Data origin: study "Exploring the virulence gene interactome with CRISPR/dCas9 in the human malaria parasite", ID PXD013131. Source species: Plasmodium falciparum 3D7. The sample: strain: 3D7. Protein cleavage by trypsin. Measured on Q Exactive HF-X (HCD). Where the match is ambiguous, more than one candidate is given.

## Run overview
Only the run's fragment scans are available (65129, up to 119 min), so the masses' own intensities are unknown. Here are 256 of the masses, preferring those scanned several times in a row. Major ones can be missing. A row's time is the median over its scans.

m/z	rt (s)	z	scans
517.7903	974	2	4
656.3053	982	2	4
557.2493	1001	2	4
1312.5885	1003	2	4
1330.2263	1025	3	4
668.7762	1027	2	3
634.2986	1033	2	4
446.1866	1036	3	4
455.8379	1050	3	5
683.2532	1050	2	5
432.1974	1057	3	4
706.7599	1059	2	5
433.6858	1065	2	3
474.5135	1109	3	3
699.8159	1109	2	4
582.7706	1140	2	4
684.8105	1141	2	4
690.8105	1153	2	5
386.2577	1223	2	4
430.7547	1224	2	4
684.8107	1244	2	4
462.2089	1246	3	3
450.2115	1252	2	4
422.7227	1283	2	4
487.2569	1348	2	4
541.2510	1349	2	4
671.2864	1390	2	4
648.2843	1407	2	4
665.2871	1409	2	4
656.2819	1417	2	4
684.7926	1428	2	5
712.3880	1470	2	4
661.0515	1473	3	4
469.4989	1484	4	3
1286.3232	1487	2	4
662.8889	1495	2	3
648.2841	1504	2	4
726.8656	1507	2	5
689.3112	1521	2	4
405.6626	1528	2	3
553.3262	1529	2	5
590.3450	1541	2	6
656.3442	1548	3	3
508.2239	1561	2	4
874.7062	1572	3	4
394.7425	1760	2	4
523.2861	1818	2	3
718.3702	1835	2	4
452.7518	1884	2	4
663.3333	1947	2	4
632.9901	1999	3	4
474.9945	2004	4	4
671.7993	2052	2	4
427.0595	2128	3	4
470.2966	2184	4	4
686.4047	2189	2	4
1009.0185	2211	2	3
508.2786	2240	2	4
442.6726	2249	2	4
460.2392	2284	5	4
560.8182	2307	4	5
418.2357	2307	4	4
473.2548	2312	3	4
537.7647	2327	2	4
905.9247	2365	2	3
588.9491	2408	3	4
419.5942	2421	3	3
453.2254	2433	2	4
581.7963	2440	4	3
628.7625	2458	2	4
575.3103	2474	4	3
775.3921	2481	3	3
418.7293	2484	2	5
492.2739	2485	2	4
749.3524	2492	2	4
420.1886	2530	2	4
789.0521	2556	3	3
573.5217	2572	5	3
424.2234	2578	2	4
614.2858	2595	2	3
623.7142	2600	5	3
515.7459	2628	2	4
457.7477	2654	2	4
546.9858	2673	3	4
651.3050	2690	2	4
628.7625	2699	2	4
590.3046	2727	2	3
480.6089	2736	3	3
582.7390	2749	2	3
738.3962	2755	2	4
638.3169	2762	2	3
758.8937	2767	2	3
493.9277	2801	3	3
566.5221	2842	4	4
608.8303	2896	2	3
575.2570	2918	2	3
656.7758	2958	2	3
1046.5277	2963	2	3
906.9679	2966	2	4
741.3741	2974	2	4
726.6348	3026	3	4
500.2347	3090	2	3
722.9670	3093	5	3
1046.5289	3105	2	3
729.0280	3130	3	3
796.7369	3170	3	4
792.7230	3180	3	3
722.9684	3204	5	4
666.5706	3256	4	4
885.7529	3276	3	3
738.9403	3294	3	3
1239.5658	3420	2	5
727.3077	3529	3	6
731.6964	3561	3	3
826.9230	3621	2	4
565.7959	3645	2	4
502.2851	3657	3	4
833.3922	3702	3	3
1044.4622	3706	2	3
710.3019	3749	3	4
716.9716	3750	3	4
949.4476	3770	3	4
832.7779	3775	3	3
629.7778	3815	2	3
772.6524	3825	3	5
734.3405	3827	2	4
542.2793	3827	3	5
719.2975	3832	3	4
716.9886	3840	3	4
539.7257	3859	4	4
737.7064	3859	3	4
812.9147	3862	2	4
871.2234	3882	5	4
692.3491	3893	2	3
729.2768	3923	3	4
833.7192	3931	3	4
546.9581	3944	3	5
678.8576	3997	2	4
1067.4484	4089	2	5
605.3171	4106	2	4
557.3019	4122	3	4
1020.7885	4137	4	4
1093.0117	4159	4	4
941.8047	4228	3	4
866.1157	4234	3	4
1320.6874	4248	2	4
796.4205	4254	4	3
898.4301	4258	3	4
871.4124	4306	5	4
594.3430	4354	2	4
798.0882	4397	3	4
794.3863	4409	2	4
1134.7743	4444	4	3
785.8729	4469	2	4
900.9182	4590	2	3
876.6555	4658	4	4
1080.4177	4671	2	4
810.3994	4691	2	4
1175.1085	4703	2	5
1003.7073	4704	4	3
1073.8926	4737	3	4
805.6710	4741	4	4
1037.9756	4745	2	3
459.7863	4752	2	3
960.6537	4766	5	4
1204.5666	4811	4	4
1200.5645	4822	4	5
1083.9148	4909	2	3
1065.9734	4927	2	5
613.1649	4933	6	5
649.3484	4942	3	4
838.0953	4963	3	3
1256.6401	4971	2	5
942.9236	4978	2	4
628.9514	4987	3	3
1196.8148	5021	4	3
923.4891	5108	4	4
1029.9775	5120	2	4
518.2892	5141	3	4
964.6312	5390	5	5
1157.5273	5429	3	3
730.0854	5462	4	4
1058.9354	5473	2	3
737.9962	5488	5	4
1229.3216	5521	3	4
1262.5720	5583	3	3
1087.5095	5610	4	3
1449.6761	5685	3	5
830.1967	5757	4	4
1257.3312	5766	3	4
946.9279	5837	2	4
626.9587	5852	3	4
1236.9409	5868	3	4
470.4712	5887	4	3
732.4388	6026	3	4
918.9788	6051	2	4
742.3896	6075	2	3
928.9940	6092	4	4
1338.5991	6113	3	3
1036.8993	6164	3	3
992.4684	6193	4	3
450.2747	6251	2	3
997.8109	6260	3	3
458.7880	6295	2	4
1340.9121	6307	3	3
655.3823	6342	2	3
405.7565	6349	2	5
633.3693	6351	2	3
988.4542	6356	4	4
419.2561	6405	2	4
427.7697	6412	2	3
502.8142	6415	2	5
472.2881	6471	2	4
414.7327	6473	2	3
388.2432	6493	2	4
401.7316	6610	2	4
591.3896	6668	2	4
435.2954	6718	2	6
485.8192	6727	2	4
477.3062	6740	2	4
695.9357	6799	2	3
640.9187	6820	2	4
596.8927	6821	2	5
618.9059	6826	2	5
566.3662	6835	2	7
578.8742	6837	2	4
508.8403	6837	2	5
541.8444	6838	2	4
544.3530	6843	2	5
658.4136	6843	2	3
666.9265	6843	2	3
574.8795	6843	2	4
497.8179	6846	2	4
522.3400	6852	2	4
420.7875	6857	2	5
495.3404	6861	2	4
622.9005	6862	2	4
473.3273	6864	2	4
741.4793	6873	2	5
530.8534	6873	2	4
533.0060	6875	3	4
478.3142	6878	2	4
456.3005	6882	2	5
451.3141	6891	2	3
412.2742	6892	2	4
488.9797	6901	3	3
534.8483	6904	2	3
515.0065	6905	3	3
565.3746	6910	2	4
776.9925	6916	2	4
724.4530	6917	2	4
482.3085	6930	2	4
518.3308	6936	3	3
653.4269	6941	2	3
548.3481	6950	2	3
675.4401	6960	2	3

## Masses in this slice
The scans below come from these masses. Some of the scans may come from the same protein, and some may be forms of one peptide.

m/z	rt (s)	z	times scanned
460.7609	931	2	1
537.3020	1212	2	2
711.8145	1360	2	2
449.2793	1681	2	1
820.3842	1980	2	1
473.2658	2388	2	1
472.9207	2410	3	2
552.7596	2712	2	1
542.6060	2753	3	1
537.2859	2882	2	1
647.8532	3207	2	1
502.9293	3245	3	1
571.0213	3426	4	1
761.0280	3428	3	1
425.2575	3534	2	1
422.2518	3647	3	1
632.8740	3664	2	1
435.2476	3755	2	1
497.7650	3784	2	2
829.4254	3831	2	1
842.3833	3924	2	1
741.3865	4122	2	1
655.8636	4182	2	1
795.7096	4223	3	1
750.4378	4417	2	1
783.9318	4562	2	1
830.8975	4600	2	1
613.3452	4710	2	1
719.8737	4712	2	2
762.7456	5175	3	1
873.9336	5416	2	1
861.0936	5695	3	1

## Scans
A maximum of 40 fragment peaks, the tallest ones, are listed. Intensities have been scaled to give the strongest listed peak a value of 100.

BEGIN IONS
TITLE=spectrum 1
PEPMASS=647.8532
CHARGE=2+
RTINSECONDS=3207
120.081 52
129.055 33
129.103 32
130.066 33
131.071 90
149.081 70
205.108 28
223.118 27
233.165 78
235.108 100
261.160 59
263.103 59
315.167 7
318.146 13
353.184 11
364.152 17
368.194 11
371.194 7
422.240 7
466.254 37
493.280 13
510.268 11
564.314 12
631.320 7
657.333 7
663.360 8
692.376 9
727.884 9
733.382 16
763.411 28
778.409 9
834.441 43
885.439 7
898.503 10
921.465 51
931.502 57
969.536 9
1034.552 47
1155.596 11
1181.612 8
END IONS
Fragment matches:
y6+: 733.382
y7+: 834.441
y8+: 921.465
y9+: 1034.552
y10+: 1181.612
b2+: 261.160
y5-NH3++: 315.167
a2+: 233.165
int ELQ-H2O: 353.184
int ELQ: 371.194
imm F: 120.081
Interpretation: IFLSTSTELQR - 99%
Source protein: Nucleolar GTP-binding protein 1 (PF3D7_0612900, C6KSX2)

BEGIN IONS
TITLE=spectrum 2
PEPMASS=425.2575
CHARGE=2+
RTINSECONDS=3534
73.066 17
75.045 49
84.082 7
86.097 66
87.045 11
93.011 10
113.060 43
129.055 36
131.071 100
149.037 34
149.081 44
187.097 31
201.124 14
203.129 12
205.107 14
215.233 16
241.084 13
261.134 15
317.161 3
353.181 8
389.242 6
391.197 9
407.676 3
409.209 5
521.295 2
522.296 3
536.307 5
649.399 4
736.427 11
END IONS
Fragment matches:
y3+: 389.242
y4+: 536.307
y5+: 649.399
y6+: 736.427
b2+: 201.124
imm K-NH3: 84.082
imm L/I: 86.097
Interpretation: LSLFLEK - 75%
Source protein: Coatomer subunit beta' (PF3D7_0905900, Q8I390), if the peptide is right

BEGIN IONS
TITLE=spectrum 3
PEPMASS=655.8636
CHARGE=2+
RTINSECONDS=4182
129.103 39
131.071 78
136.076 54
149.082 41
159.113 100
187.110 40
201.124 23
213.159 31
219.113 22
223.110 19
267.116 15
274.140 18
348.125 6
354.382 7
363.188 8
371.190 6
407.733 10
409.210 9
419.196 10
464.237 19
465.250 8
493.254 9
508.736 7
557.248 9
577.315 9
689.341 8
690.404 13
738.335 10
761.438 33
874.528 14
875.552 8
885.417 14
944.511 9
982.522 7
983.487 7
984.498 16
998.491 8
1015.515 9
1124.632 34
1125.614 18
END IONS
Fragment matches:
y3+: 363.188
y4+: 464.237
y5+: 577.315
y6+: 690.404
y7+: 761.438
y8+: 874.528
y10+: 1124.632
b2+: 187.110
b3+: 274.140
y1-H2O+: 129.103
b4-H2O+: 419.196
a2+: 159.113
imm Y: 136.076
Interpretation: SVSYIALLTSEK - 99%
Source protein: ATP-dependent RNA helicase (PF3D7_1021500, Q8IJI8)

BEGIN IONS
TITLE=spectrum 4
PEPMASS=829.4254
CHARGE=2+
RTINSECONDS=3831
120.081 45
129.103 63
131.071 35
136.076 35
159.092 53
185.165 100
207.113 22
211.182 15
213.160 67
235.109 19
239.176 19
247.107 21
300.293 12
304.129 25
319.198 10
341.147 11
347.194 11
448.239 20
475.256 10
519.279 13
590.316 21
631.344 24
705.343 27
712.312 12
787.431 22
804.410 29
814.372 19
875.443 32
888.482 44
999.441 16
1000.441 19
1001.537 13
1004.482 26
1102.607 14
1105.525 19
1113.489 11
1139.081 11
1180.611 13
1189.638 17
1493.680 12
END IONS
Fragment matches:
y4+: 475.256
y6+: 631.344
y8+: 787.431
y9+: 888.482
y11+: 1102.607
y12+: 1189.638
b2+: 235.109
y1-H2O+: 129.103
b3-H2O+: 304.129
a2+: 207.113
imm F: 120.081
Interpretation: FSSFSTLTGVGVEQAK - 90%
Source protein: Nucleolar GTP-binding protein 1 (PF3D7_0612900, C6KSX2)

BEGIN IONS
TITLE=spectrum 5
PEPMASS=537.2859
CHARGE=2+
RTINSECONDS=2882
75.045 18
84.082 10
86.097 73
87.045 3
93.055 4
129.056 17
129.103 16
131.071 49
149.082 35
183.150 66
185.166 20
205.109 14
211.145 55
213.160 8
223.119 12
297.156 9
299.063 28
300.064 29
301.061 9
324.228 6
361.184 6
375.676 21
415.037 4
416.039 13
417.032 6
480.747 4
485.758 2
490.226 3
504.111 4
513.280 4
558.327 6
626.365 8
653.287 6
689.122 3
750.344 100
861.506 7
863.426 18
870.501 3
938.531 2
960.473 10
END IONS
Fragment matches:
y3+: 361.184
y4+: 490.226
y5+: 653.287
y6+: 750.344
y6++: 375.676
y7+: 863.426
y8+: 960.473
y8++: 480.747
b2+: 211.145
b3+: 324.228
a2+: 183.150
imm L/I: 86.097
Interpretation: IPLPYEGER - 99%
Source protein: Protein disulfide-isomerase (PF3D7_0827900, C0H4Y6)

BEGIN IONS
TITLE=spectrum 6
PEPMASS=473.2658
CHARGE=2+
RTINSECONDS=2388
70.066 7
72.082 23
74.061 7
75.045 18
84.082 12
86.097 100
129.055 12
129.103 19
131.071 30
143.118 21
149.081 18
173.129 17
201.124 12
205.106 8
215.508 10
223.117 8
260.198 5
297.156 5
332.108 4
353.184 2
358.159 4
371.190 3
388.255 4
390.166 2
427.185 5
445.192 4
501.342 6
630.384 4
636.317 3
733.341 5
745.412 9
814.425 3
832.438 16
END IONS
Fragment matches:
y2+: 260.198
y3+: 388.255
y4+: 501.342
y5+: 630.384
y6+: 745.412
y7+: 832.438
b2+: 201.124
b4+: 445.192
y1-H2O+: 129.103
y7-H2O+: 814.425
b4-H2O+: 427.185
a2+: 173.129
int SDE: 332.108
int DEI: 358.159
imm K-NH3: 84.082
imm L/I: 86.097
Interpretation: LSDEIQIK - 99%
Source protein: V-type proton ATPase subunit C (PF3D7_0106100, Q8I280)

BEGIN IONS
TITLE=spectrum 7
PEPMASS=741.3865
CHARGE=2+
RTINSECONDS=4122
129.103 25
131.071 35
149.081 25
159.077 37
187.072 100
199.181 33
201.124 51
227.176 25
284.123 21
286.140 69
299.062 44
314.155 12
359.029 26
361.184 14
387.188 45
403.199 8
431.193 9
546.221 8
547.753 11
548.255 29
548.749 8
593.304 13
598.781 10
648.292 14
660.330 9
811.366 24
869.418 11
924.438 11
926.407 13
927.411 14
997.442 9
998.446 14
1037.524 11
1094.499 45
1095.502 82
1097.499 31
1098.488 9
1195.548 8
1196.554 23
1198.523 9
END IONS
Fragment matches:
y7+: 648.292
y8+: 811.366
y9+: 924.438
y10+: 1037.524
y1-H2O+: 129.103
b3-H2O+: 314.155
Interpretation: LMSILLYGENGSGK - 85%
Source protein: Vesicle-fusing ATPase (PF3D7_0303000, O77313)

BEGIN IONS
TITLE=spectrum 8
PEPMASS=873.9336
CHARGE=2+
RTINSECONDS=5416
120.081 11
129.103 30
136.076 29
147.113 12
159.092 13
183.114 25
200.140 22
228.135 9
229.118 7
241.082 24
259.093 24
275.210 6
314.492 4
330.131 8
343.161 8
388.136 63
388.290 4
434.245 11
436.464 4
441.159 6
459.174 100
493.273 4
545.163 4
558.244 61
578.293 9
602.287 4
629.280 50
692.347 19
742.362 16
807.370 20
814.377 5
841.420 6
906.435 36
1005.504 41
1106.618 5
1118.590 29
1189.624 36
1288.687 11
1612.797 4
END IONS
Fragment matches:
y1+: 147.113
y4+: 434.245
y6+: 578.293
y7+: 692.347
y8+: 807.370
y9+: 906.435
y10+: 1005.504
y11+: 1118.590
y12+: 1189.624
y13+: 1288.687
b2+: 259.093
b3+: 388.136
b4+: 459.174
b5+: 558.244
b6+: 629.280
b7+: 742.362
y1-H2O+: 129.103
b2-H2O+: 241.082
b4-H2O+: 441.159
int EEA: 330.131
Interpretation: (ac)-SEEAVALVVDNGSGMVK - 99%
Source protein: Actin-2 (ACT2, Q8ILW9)

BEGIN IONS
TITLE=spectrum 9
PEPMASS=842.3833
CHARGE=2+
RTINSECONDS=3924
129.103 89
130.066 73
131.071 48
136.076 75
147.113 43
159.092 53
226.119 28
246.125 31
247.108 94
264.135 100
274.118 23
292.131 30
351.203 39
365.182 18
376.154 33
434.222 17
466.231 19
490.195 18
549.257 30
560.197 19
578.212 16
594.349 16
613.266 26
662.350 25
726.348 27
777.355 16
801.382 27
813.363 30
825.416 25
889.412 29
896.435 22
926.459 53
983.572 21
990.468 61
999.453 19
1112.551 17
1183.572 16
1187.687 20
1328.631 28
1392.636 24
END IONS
Fragment matches:
y1+: 147.113
y3+: 351.203
y4+: 466.231
y5+: 613.266
y6+: 726.348
y7+: 889.412
y8+: 990.468
y12+: 1392.636
b2+: 292.131
y1-H2O+: 129.103
y6-CH4SO+: 662.350
y7-CH4SO+: 825.416
y8-CH4SO+: 926.459
y12-CH4SO+: 1328.631
b2-H2O+: 274.118
b3-NH3+: 376.154
b4-H2O+: 490.195
b5-NH3+: 578.212
b7-H2O+: 777.355
a2+: 264.135
a3+: 365.182
imm Y: 136.076
Interpretation: QYTDSVTYLM(ox)DGFK - 99%
Source protein: Merozoite surface protein 9 (MSP9, Q8I5D2)

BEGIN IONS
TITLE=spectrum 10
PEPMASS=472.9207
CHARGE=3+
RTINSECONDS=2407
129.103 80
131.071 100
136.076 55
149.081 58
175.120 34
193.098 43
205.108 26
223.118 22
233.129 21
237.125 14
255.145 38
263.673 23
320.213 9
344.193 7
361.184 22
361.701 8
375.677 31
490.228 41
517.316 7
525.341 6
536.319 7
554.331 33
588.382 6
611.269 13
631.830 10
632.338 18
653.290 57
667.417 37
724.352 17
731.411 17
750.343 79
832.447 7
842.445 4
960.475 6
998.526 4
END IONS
Against scan 5, this peptide measures about 343.18 Da heavier. The peaks in common include scan 5's y3+, y4+, y5+, y6+, y6++ and y8+. Shifted by that mass: that scan's b2+ to 554.331 (b6+ here), b3+ to 667.417 (b7+ here).
Fragment matches:
y1+: 175.120
y3+: 361.184
y4+: 490.228
y5+: 653.290
y6+: 750.343
y6++: 375.677
y8+: 960.475
b4+: 344.193
b6+: 554.331
b7+: 667.417
b6-H2O+: 536.319
imm Y: 136.076
Interpretation: AGSKIPLPYEGER - 99%
Source protein: Protein disulfide-isomerase (PF3D7_0827900, C0H4Y6)

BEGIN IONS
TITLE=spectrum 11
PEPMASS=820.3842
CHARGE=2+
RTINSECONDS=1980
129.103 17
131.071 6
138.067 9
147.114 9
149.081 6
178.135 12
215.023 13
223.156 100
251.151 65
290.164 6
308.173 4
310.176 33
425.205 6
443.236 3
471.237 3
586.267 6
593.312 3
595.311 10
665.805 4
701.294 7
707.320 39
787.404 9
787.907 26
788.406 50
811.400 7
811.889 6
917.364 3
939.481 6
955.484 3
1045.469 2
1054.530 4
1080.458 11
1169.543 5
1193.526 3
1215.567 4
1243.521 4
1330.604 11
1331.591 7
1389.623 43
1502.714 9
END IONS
Fragment matches:
y1+: 147.114
y2+: 310.176
y3+: 425.205
y5+: 595.311
y8+: 939.481
y10+: 1169.543
y12+: 1389.623
y13+: 1502.714
b2+: 251.151
b3+: 308.173
b4+: 471.237
b5+: 586.267
b6+: 701.294
b8+: 917.364
b9+: 1045.469
b11+: 1215.567
b12+: 1330.604
b12++: 665.805
y1-H2O+: 129.103
b3-H2O+: 290.164
a2+: 223.156
Interpretation: HIGYDDESKGLDYK - 99%
Source protein: S-adenosylmethionine synthase (PF3D7_0922200, Q7K6A4)

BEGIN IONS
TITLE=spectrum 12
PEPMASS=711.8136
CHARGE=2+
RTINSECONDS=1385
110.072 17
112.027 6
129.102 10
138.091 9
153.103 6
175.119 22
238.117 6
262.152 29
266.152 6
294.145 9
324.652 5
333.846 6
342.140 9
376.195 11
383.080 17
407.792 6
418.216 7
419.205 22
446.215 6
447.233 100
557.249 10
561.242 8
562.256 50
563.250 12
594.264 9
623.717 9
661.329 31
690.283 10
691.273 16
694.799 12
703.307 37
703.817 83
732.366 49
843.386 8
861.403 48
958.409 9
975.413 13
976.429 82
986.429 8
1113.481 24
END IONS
Fragment matches: no assignments
Interpretation: not identified

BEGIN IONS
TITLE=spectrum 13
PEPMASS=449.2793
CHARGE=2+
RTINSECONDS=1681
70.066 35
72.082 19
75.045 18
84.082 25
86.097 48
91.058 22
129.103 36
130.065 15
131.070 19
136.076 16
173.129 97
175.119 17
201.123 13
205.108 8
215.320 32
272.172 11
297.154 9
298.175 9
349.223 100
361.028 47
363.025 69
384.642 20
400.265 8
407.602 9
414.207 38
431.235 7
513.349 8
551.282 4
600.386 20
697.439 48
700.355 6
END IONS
Fragment matches:
y1+: 175.119
y2+: 272.172
y3+: 400.265
y4+: 513.349
y5+: 600.386
y6+: 697.439
y6++: 349.223
b2+: 201.123
b3+: 298.175
a2+: 173.129
imm P: 70.066
imm K-NH3: 84.082
imm L/I: 86.097
Interpretation: SIPSLKPR - 99%
Source protein: Nucleolar GTP-binding protein 1 (PF3D7_0612900, C6KSX2)

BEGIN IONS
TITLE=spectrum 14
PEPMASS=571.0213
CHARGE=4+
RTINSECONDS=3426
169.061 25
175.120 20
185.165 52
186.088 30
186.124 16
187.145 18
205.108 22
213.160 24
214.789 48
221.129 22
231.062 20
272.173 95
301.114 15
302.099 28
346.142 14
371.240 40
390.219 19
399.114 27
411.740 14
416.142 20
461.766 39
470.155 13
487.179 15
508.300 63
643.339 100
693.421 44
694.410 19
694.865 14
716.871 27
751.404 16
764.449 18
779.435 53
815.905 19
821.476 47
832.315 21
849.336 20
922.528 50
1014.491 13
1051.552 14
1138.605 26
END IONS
Fragment matches:
y1+: 175.120
y2+: 272.173
y3+: 371.240
y3++: 186.124
y4+: 508.300
y6+: 693.421
y7+: 764.449
y8+: 821.476
y9+: 922.528
y9++: 461.766
y11+: 1138.605
y12++: 643.339
y13++: 716.871
b2+: 186.088
b3+: 301.114
b4+: 416.142
b5+: 487.179
b8+: 849.336
y15-NH3++: 815.905
b2-NH3+: 169.061
b4-NH3+: 399.114
b5-NH3+: 470.155
b8-NH3+: 832.315
int DD: 231.062
int DDA: 302.099
Interpretation: ANDDAFNTFFSETGAGKHVPR - 99%
Source protein: Tubulin alpha chain (PF3D7_0903700, Q6ZLZ9)

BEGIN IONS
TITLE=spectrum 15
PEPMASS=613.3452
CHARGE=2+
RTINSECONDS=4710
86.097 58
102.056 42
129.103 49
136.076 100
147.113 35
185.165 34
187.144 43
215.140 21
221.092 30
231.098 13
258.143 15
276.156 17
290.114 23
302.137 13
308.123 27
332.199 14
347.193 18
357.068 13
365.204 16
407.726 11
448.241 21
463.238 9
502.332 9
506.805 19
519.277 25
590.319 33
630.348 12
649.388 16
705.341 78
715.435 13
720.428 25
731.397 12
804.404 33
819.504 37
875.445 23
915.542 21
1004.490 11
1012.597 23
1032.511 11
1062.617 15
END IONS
Fragment matches:
y1+: 147.113
y2+: 276.156
y4+: 502.332
y5+: 649.388
y6+: 720.428
y7+: 819.504
y10+: 1062.617
b2+: 221.092
b3+: 308.123
y1-H2O+: 129.103
y2-H2O+: 258.143
b3-H2O+: 290.114
int AFL: 332.199
imm L/I: 86.097
imm E: 102.056
imm Y: 136.076
Interpretation: YGSVVAFLLEK - 99%
Source protein: Myosin-A (MyoA, Q8IDR3)
Likely co-fragmented peptide: TLKGETTTEAVDAATAEK/3 at m/z 612.64, with b2+ 215.140, y3+ 347.193, y4+ 448.241, y5+ 519.277, y6+ 590.319, b6+ 630.348, y7+ 705.341, b7+ 731.397, y8+ 804.404, y9+ 875.445, y10+ 1004.490

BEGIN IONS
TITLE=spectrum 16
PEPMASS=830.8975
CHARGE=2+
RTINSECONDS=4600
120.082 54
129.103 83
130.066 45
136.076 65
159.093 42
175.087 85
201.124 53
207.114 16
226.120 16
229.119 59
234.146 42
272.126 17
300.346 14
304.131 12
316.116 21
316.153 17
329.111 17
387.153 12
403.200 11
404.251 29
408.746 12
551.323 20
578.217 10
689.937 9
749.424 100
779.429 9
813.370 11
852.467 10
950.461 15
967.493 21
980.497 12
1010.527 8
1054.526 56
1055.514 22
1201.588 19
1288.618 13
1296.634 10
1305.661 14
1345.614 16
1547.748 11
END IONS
Fragment matches:
y2+: 234.146
y4+: 404.251
y5+: 551.323
y7+: 749.424
y8+: 967.493
y9+: 1054.526
y10+: 1201.588
y11+: 1288.618
b2+: 229.119
b3+: 316.153
y1-H2O+: 129.103
y8-NH3+: 950.461
a2+: 201.124
int PTFG: 403.200
imm F: 120.082
imm W: 159.093
Interpretation: LDSGSFSW(diox)PTFGISK - 90%
Source protein: 40S ribosomal protein S8 (PF3D7_1408600, Q8IM10)

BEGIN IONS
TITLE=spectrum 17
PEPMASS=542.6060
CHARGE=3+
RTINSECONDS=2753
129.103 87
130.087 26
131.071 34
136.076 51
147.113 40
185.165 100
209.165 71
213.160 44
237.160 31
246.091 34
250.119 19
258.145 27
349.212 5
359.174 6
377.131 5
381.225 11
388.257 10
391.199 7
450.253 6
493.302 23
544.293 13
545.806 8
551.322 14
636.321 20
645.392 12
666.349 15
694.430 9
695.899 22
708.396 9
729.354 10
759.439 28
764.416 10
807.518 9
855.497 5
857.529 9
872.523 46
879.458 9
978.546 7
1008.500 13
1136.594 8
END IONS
Fragment matches:
y1+: 147.113
y3+: 388.257
y4+: 551.322
y5+: 666.349
y7+: 879.458
y8+: 1008.500
y9+: 1136.594
b2+: 246.091
b3+: 377.131
y1-H2O+: 129.103
y1-NH3+: 130.087
y2-NH3+: 258.145
int NML: 359.174
imm Y: 136.076
Interpretation: MNMLKENVDYIQK - 99%
Source protein: Merozoite surface protein 9 (MSP9, Q8I5D2)

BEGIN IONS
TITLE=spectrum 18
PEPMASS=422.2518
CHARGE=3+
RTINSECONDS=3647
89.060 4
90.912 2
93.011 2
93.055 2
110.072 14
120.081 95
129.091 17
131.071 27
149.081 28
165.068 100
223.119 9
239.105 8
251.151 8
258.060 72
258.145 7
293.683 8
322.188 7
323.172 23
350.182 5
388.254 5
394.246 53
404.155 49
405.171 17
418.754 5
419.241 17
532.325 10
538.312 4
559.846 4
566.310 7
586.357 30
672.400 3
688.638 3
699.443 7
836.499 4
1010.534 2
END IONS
Fragment matches:
y3+: 388.254
y5+: 586.357
y5++: 293.683
y6+: 699.443
y7+: 836.499
y7++: 418.754
b5+: 566.310
y2-NH3+: 258.145
a5+: 538.312
int ALH: 322.188
int PALH: 419.241
int PALHL: 532.325
imm H: 110.072
imm F: 120.081
Interpretation: FPALHLPTLQK - 90%
Source protein: 60S ribosomal protein L18a (PF3D7_1341200, Q8IDS6)

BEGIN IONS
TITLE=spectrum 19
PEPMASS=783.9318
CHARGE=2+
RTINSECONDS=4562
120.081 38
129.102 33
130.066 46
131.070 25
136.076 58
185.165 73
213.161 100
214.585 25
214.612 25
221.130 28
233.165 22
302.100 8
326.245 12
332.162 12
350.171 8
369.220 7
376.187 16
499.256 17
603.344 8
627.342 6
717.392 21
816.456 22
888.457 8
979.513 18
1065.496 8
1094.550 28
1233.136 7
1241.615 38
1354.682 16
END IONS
Fragment matches:
y5+: 603.344
y6+: 717.392
y7+: 816.456
y8+: 979.513
y9+: 1094.550
y10+: 1241.615
y11+: 1354.682
b2+: 213.161
b3+: 326.245
y1-H2O+: 129.102
a2+: 185.165
int IFD: 376.187
imm F: 120.081
imm Y: 136.076
Interpretation: LVIFDYVNQNTIK - 99%
Source protein: Coatomer subunit beta' (PF3D7_0905900, Q8I390)

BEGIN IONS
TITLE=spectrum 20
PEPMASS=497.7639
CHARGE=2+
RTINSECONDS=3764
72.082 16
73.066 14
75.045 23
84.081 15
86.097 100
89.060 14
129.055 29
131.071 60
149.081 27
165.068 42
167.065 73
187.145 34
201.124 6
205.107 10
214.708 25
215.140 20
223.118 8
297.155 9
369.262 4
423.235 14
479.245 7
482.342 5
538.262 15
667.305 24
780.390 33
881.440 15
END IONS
Fragment matches:
y3+: 423.235
y4+: 538.262
y5+: 667.305
y6+: 780.390
y7+: 881.440
b2+: 215.140
a2+: 187.145
imm L/I: 86.097
Interpretation: LTLEDFTR - 99%
Source protein: Pescadillo homolog (PES, Q8IIS5)

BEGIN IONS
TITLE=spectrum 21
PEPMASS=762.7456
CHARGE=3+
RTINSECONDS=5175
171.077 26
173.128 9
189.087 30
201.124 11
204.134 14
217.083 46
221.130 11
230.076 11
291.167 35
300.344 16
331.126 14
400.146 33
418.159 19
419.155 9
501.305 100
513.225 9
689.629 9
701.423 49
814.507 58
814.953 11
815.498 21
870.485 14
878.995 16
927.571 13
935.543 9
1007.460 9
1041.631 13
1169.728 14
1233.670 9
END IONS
Fragment matches:
y2+: 204.134
y3+: 291.167
y5+: 501.305
y7+: 701.423
y8+: 814.507
y10+: 1041.631
y11+: 1169.728
b2+: 217.083
b3+: 331.126
b4+: 418.159
b4-H2O+: 400.146
a2+: 189.087
int SI-CO: 173.128
int SI: 201.124
int DN: 230.076
Interpretation: TDNSIQDETLKNILSLPLSGK - 99%
Source protein: Proliferation-associated protein 2g4, putative (PF3D7_1428300, Q8ILI2)

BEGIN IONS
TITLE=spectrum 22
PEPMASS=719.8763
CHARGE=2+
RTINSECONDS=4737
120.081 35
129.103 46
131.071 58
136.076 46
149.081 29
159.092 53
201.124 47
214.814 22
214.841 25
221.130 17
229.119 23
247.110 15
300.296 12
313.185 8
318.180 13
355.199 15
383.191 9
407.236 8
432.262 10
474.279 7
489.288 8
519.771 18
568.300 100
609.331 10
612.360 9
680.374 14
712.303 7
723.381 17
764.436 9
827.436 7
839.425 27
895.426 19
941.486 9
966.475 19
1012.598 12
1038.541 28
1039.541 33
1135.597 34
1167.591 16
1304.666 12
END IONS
Fragment matches:
y5+: 609.331
y6+: 680.374
y7+: 827.436
y8+: 941.486
y9+: 1038.541
y9++: 519.771
y10+: 1135.597
y10++: 568.300
imm F: 120.081
y9+ iso1: 1039.541
Interpretation: FGVPPNFASFSIR - 99%
Source protein: V-type proton ATPase subunit C (PF3D7_0106100, Q8I280)

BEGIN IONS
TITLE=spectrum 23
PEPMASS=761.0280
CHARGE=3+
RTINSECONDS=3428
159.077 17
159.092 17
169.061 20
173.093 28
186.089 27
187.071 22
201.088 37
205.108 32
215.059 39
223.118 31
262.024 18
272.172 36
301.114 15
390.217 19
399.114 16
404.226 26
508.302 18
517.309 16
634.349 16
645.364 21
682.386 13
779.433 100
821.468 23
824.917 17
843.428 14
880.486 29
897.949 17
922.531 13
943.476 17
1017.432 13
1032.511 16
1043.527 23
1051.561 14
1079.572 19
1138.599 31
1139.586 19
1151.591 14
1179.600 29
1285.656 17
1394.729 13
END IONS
The same neutral mass as scan 14, in a different charge state and at about the same time. Shared peaks include scan 14's b2+, b3+, y2+, y4+, y8+, y9+ and y11+.
Fragment matches:
y2+: 272.172
y4+: 508.302
y8+: 821.468
y9+: 922.531
y10+: 1051.561
y11+: 1138.599
y12+: 1285.656
y16++: 897.949
b2+: 186.089
b3+: 301.114
b2-NH3+: 169.061
b4-NH3+: 399.114
Interpretation: ANDDAFNTFFSETGAGKHVPR - 99%
Source protein: Tubulin alpha chain (PF3D7_0903700, Q6ZLZ9)

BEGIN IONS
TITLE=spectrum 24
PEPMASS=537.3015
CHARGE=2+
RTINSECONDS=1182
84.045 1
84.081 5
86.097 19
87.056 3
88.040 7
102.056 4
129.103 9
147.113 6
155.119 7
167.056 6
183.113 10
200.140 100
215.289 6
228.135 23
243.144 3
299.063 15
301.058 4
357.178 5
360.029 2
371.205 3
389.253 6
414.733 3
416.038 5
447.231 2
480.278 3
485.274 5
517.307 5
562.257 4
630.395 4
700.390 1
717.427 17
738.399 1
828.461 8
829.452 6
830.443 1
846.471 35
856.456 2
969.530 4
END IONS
Fragment matches:
y1+: 147.113
y3+: 389.253
y4+: 517.307
y5+: 630.395
y6+: 717.427
y7+: 846.471
y8++: 480.278
b2+: 228.135
b3+: 357.178
y1-H2O+: 129.103
y7-H2O+: 828.461
y7-H2O++: 414.733
a1+: 87.056
a2+: 200.140
int NK: 243.144
int QNK: 371.205
imm E-H2O: 84.045
imm K-NH3: 84.081
imm L/I: 86.097
imm E: 102.056
Interpretation: NIESIQNKK - 99%
Source protein: Merozoite surface protein 9 (MSP9, Q8I5D2)

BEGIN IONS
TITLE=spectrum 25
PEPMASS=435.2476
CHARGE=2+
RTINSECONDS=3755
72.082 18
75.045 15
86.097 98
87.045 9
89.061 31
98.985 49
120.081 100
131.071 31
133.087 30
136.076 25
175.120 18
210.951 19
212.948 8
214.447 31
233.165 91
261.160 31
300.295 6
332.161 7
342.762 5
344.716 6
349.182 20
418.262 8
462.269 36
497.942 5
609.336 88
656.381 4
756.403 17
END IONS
Fragment matches:
y1+: 175.120
y3+: 349.182
y4+: 462.269
y5+: 609.336
y6+: 756.403
b2+: 261.160
y3-NH3+: 332.161
a2+: 233.165
imm L/I: 86.097
imm F: 120.081
Interpretation: LFFLSSR - 90%
Source protein: Uncharacterized protein (PF3D7_0813000, A0A5K1K7Z9)

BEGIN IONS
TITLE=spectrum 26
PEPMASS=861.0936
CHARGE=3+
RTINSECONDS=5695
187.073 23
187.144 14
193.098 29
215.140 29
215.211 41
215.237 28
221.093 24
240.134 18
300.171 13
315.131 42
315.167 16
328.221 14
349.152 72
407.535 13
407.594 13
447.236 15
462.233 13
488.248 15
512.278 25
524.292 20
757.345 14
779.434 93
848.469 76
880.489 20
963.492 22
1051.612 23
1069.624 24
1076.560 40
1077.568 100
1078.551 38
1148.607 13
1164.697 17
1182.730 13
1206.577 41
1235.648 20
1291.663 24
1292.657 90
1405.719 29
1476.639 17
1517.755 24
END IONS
Fragment matches:
y4+: 524.292
y7+: 848.469
y8+: 963.492
y10+: 1206.577
y13+: 1517.755
b2+: 221.093
b3+: 349.152
b4+: 462.233
a2+: 193.098
Interpretation: GYQIWTDISPTIENDPNIMFVK - 90%
Source protein: Myosin-A (MyoA, Q8IDR3)

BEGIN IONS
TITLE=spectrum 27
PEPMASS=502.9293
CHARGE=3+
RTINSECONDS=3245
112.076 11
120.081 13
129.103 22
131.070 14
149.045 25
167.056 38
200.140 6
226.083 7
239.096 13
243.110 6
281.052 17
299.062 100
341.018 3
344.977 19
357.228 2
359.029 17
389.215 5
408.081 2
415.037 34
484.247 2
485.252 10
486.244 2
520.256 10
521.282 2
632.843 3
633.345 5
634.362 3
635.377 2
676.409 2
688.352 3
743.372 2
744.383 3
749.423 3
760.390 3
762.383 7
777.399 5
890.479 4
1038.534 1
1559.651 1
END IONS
Fragment matches:
y3+: 389.215
y4+: 520.256
y5+: 633.345
y6+: 762.383
y7+: 890.479
y10++: 632.843
b2+: 243.110
y1-H2O+: 129.103
y11-NH3++: 688.352
b2-NH3+: 226.083
imm F: 120.081
Interpretation: NQNLFKELMNQK - 99%
Source protein: Merozoite surface protein 9 (MSP9, Q8I5D2)

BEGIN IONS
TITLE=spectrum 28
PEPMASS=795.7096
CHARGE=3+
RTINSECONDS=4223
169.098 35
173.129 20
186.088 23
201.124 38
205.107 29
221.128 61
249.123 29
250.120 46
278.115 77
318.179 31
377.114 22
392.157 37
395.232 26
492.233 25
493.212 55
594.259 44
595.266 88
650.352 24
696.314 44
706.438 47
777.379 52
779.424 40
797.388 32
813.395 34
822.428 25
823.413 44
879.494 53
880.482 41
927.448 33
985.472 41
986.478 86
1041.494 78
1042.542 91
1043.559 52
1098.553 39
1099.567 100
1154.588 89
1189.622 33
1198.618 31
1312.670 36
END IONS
Fragment matches:
y5+: 650.352
y7+: 927.448
y8+: 1041.494
y9+: 1154.588
Interpretation: NDKNQGVDM(ox)NVLNNYENLFK - 60%
Source protein: Merozoite surface protein 9 (MSP9, Q8I5D2), if the peptide is right

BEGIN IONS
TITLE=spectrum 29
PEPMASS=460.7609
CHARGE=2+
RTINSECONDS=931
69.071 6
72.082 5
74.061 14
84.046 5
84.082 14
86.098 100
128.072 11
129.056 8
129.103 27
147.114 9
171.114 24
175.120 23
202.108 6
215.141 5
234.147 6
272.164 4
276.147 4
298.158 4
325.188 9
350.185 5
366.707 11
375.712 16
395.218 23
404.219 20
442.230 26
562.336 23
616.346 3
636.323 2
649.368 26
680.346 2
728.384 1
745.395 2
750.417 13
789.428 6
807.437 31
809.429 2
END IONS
Fragment matches:
y1+: 175.120
y5+: 562.336
y6+: 649.368
y6++: 325.188
y7+: 750.417
y7++: 375.712
y8+: 807.437
y8++: 404.219
b2+: 171.114
b3+: 272.164
y7-H2O++: 366.707
y8-H2O+: 789.428
y8-H2O++: 395.218
imm T: 74.061
imm K-NH3: 84.082
imm L/I: 86.098
Interpretation: IGTSASTKR - 95%
Source protein: 60S ribosomal protein L36 (PF3D7_1109900, Q8I713)

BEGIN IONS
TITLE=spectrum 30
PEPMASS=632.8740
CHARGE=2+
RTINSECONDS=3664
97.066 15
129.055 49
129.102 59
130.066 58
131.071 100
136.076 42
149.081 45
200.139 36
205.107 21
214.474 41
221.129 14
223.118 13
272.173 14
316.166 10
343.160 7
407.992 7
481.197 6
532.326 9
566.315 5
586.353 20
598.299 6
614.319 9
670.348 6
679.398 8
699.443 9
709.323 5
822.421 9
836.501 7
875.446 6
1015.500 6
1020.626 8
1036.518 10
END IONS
Same neutral mass as scan 18, in a different charge state and at about the same time. Recurring here: that scan's b5+, y5+, y6+ and y7+.
Fragment matches:
y5+: 586.353
y6+: 699.443
y7+: 836.501
y9+: 1020.626
b3+: 316.166
b5+: 566.315
b6+: 679.398
y1-H2O+: 129.102
Interpretation: FPALHLPTLQK - 90%
Source protein: 60S ribosomal protein L18a (PF3D7_1341200, Q8IDS6)

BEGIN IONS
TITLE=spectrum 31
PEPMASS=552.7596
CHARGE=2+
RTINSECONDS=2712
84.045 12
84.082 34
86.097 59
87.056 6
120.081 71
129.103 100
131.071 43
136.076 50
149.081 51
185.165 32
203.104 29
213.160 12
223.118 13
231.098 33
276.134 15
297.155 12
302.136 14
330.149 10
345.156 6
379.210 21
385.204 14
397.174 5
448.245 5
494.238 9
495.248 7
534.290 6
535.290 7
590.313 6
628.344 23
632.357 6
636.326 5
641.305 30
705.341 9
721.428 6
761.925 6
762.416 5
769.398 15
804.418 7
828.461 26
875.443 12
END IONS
Fragment matches:
y3+: 379.210
y4+: 494.238
y5+: 641.305
y6+: 769.398
y6++: 385.204
y8++: 495.248
imm K-NH3: 84.082
imm F: 120.081
imm Y: 136.076
Interpretation: DGYKFDGFR - 90%
Source protein: Serine/arginine-rich splicing factor 4 (PF3D7_1022400, Q8IJI0)

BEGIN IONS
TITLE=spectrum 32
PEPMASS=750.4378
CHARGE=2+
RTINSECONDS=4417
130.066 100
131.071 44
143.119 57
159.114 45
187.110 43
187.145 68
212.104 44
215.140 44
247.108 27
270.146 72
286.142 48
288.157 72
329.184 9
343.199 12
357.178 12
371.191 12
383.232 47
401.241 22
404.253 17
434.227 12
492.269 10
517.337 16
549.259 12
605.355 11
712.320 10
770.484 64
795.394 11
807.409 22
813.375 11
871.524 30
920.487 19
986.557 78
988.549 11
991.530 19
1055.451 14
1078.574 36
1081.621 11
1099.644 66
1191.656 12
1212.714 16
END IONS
Fragment matches:
y4+: 404.253
y5+: 517.337
y8+: 770.484
y9+: 871.524
y10+: 986.557
y11+: 1099.644
y12+: 1212.714
b2+: 187.110
b3+: 288.157
b4+: 401.241
y11-H2O+: 1081.621
b3-H2O+: 270.146
b4-H2O+: 383.232
a2+: 159.114
int TI-CO: 187.145
int TI: 215.140
Interpretation: SVTIIDTPGVLSGIK - 99%
Source protein: EH domain-containing protein (PF3D7_0304200, Q9NLB8)

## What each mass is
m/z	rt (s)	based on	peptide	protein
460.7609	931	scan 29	IGTSASTKR	60S ribosomal protein L36 (Q8I713)
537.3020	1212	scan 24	NIESIQNKK	MSP9
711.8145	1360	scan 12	unlabelled	-
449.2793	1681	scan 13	SIPSLKPR	Nucleolar GTP-binding protein 1 (C6KSX2)
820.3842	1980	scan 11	HIGYDDESKGLDYK	S-adenosylmethionine synthase (Q7K6A4)
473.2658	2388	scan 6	LSDEIQIK	V-type proton ATPase subunit C (Q8I280)
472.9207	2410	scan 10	AGSKIPLPYEGER	Protein disulfide-isomerase (C0H4Y6)
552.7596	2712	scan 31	DGYKFDGFR	Serine/arginine-rich splicing factor 4 (Q8IJI0)
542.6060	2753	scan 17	MNMLKENVDYIQK	MSP9
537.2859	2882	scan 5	IPLPYEGER	Protein disulfide-isomerase (C0H4Y6)
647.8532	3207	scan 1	IFLSTSTELQR	Nucleolar GTP-binding protein 1 (C6KSX2)
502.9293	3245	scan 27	NQNLFKELMNQK	MSP9
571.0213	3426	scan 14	ANDDAFNTFFSETGAGKHVPR	Tubulin alpha chain (Q6ZLZ9)
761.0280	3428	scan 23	ANDDAFNTFFSETGAGKHVPR	Tubulin alpha chain (Q6ZLZ9)
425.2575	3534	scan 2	LSLFLEK (uncertain)	Coatomer subunit beta' (Q8I390), if the peptide is right
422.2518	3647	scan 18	FPALHLPTLQK	60S ribosomal protein L18a (Q8IDS6)
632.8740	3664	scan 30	FPALHLPTLQK	60S ribosomal protein L18a (Q8IDS6)
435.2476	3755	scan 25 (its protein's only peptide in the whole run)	LFFLSSR	Uncharacterized protein (A0A5K1K7Z9) (rests on one peptide)
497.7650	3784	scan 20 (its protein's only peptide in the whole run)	LTLEDFTR	PES (rests on one peptide)
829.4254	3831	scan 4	FSSFSTLTGVGVEQAK	Nucleolar GTP-binding protein 1 (C6KSX2)
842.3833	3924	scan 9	QYTDSVTYLM(ox)DGFK	MSP9
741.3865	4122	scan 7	LMSILLYGENGSGK	Vesicle-fusing ATPase (O77313)
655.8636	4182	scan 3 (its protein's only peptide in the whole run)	SVSYIALLTSEK	ATP-dependent RNA helicase (Q8IJI8) (rests on one peptide)
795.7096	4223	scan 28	NDKNQGVDM(ox)NVLNNYENLFK (uncertain)	MSP9, if the peptide is right
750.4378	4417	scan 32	SVTIIDTPGVLSGIK	EH domain-containing protein (Q9NLB8)
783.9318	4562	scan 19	LVIFDYVNQNTIK	Coatomer subunit beta' (Q8I390)
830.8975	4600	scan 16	LDSGSFSW(diox)PTFGISK	40S ribosomal protein S8 (Q8IM10)
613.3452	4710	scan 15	YGSVVAFLLEK	MyoA
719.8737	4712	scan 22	FGVPPNFASFSIR	V-type proton ATPase subunit C (Q8I280)
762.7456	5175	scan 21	TDNSIQDETLKNILSLPLSGK	Proliferation-associated protein 2g4, putative (Q8ILI2)
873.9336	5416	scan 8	(ac)-SEEAVALVVDNGSGMVK	ACT2
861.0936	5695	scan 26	GYQIWTDISPTIENDPNIMFVK	MyoA

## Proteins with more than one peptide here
- Scans 1, 4 and 13: 3 peptides of Nucleolar GTP-binding protein 1 (PF3D7_0612900, C6KSX2). These scans cover residues 323-338, 629-639 and 664-671 of its 686 residues.
- Scans 5 and 10: 2 peptides of Protein disulfide-isomerase (PF3D7_0827900, C0H4Y6). These scans cover residues 437-449 of its 483 residues.
- Scans 6 and 22: 2 peptides of V-type proton ATPase subunit C (PF3D7_0106100, Q8I280). These scans cover residues 136-143 and 322-334 of its 383 residues.
- Scans 9, 17, 24 and 27: 4 peptides of Merozoite surface protein 9 (MSP9, Q8I5D2). These scans cover residues 84-97, 134-142 and 162-186 of its 743 residues. Scan 28 may belong here too.
- Scans 15 and 26: 2 peptides of Myosin-A (MyoA, Q8IDR3). These scans cover residues 33-54 and 264-274 of its 818 residues.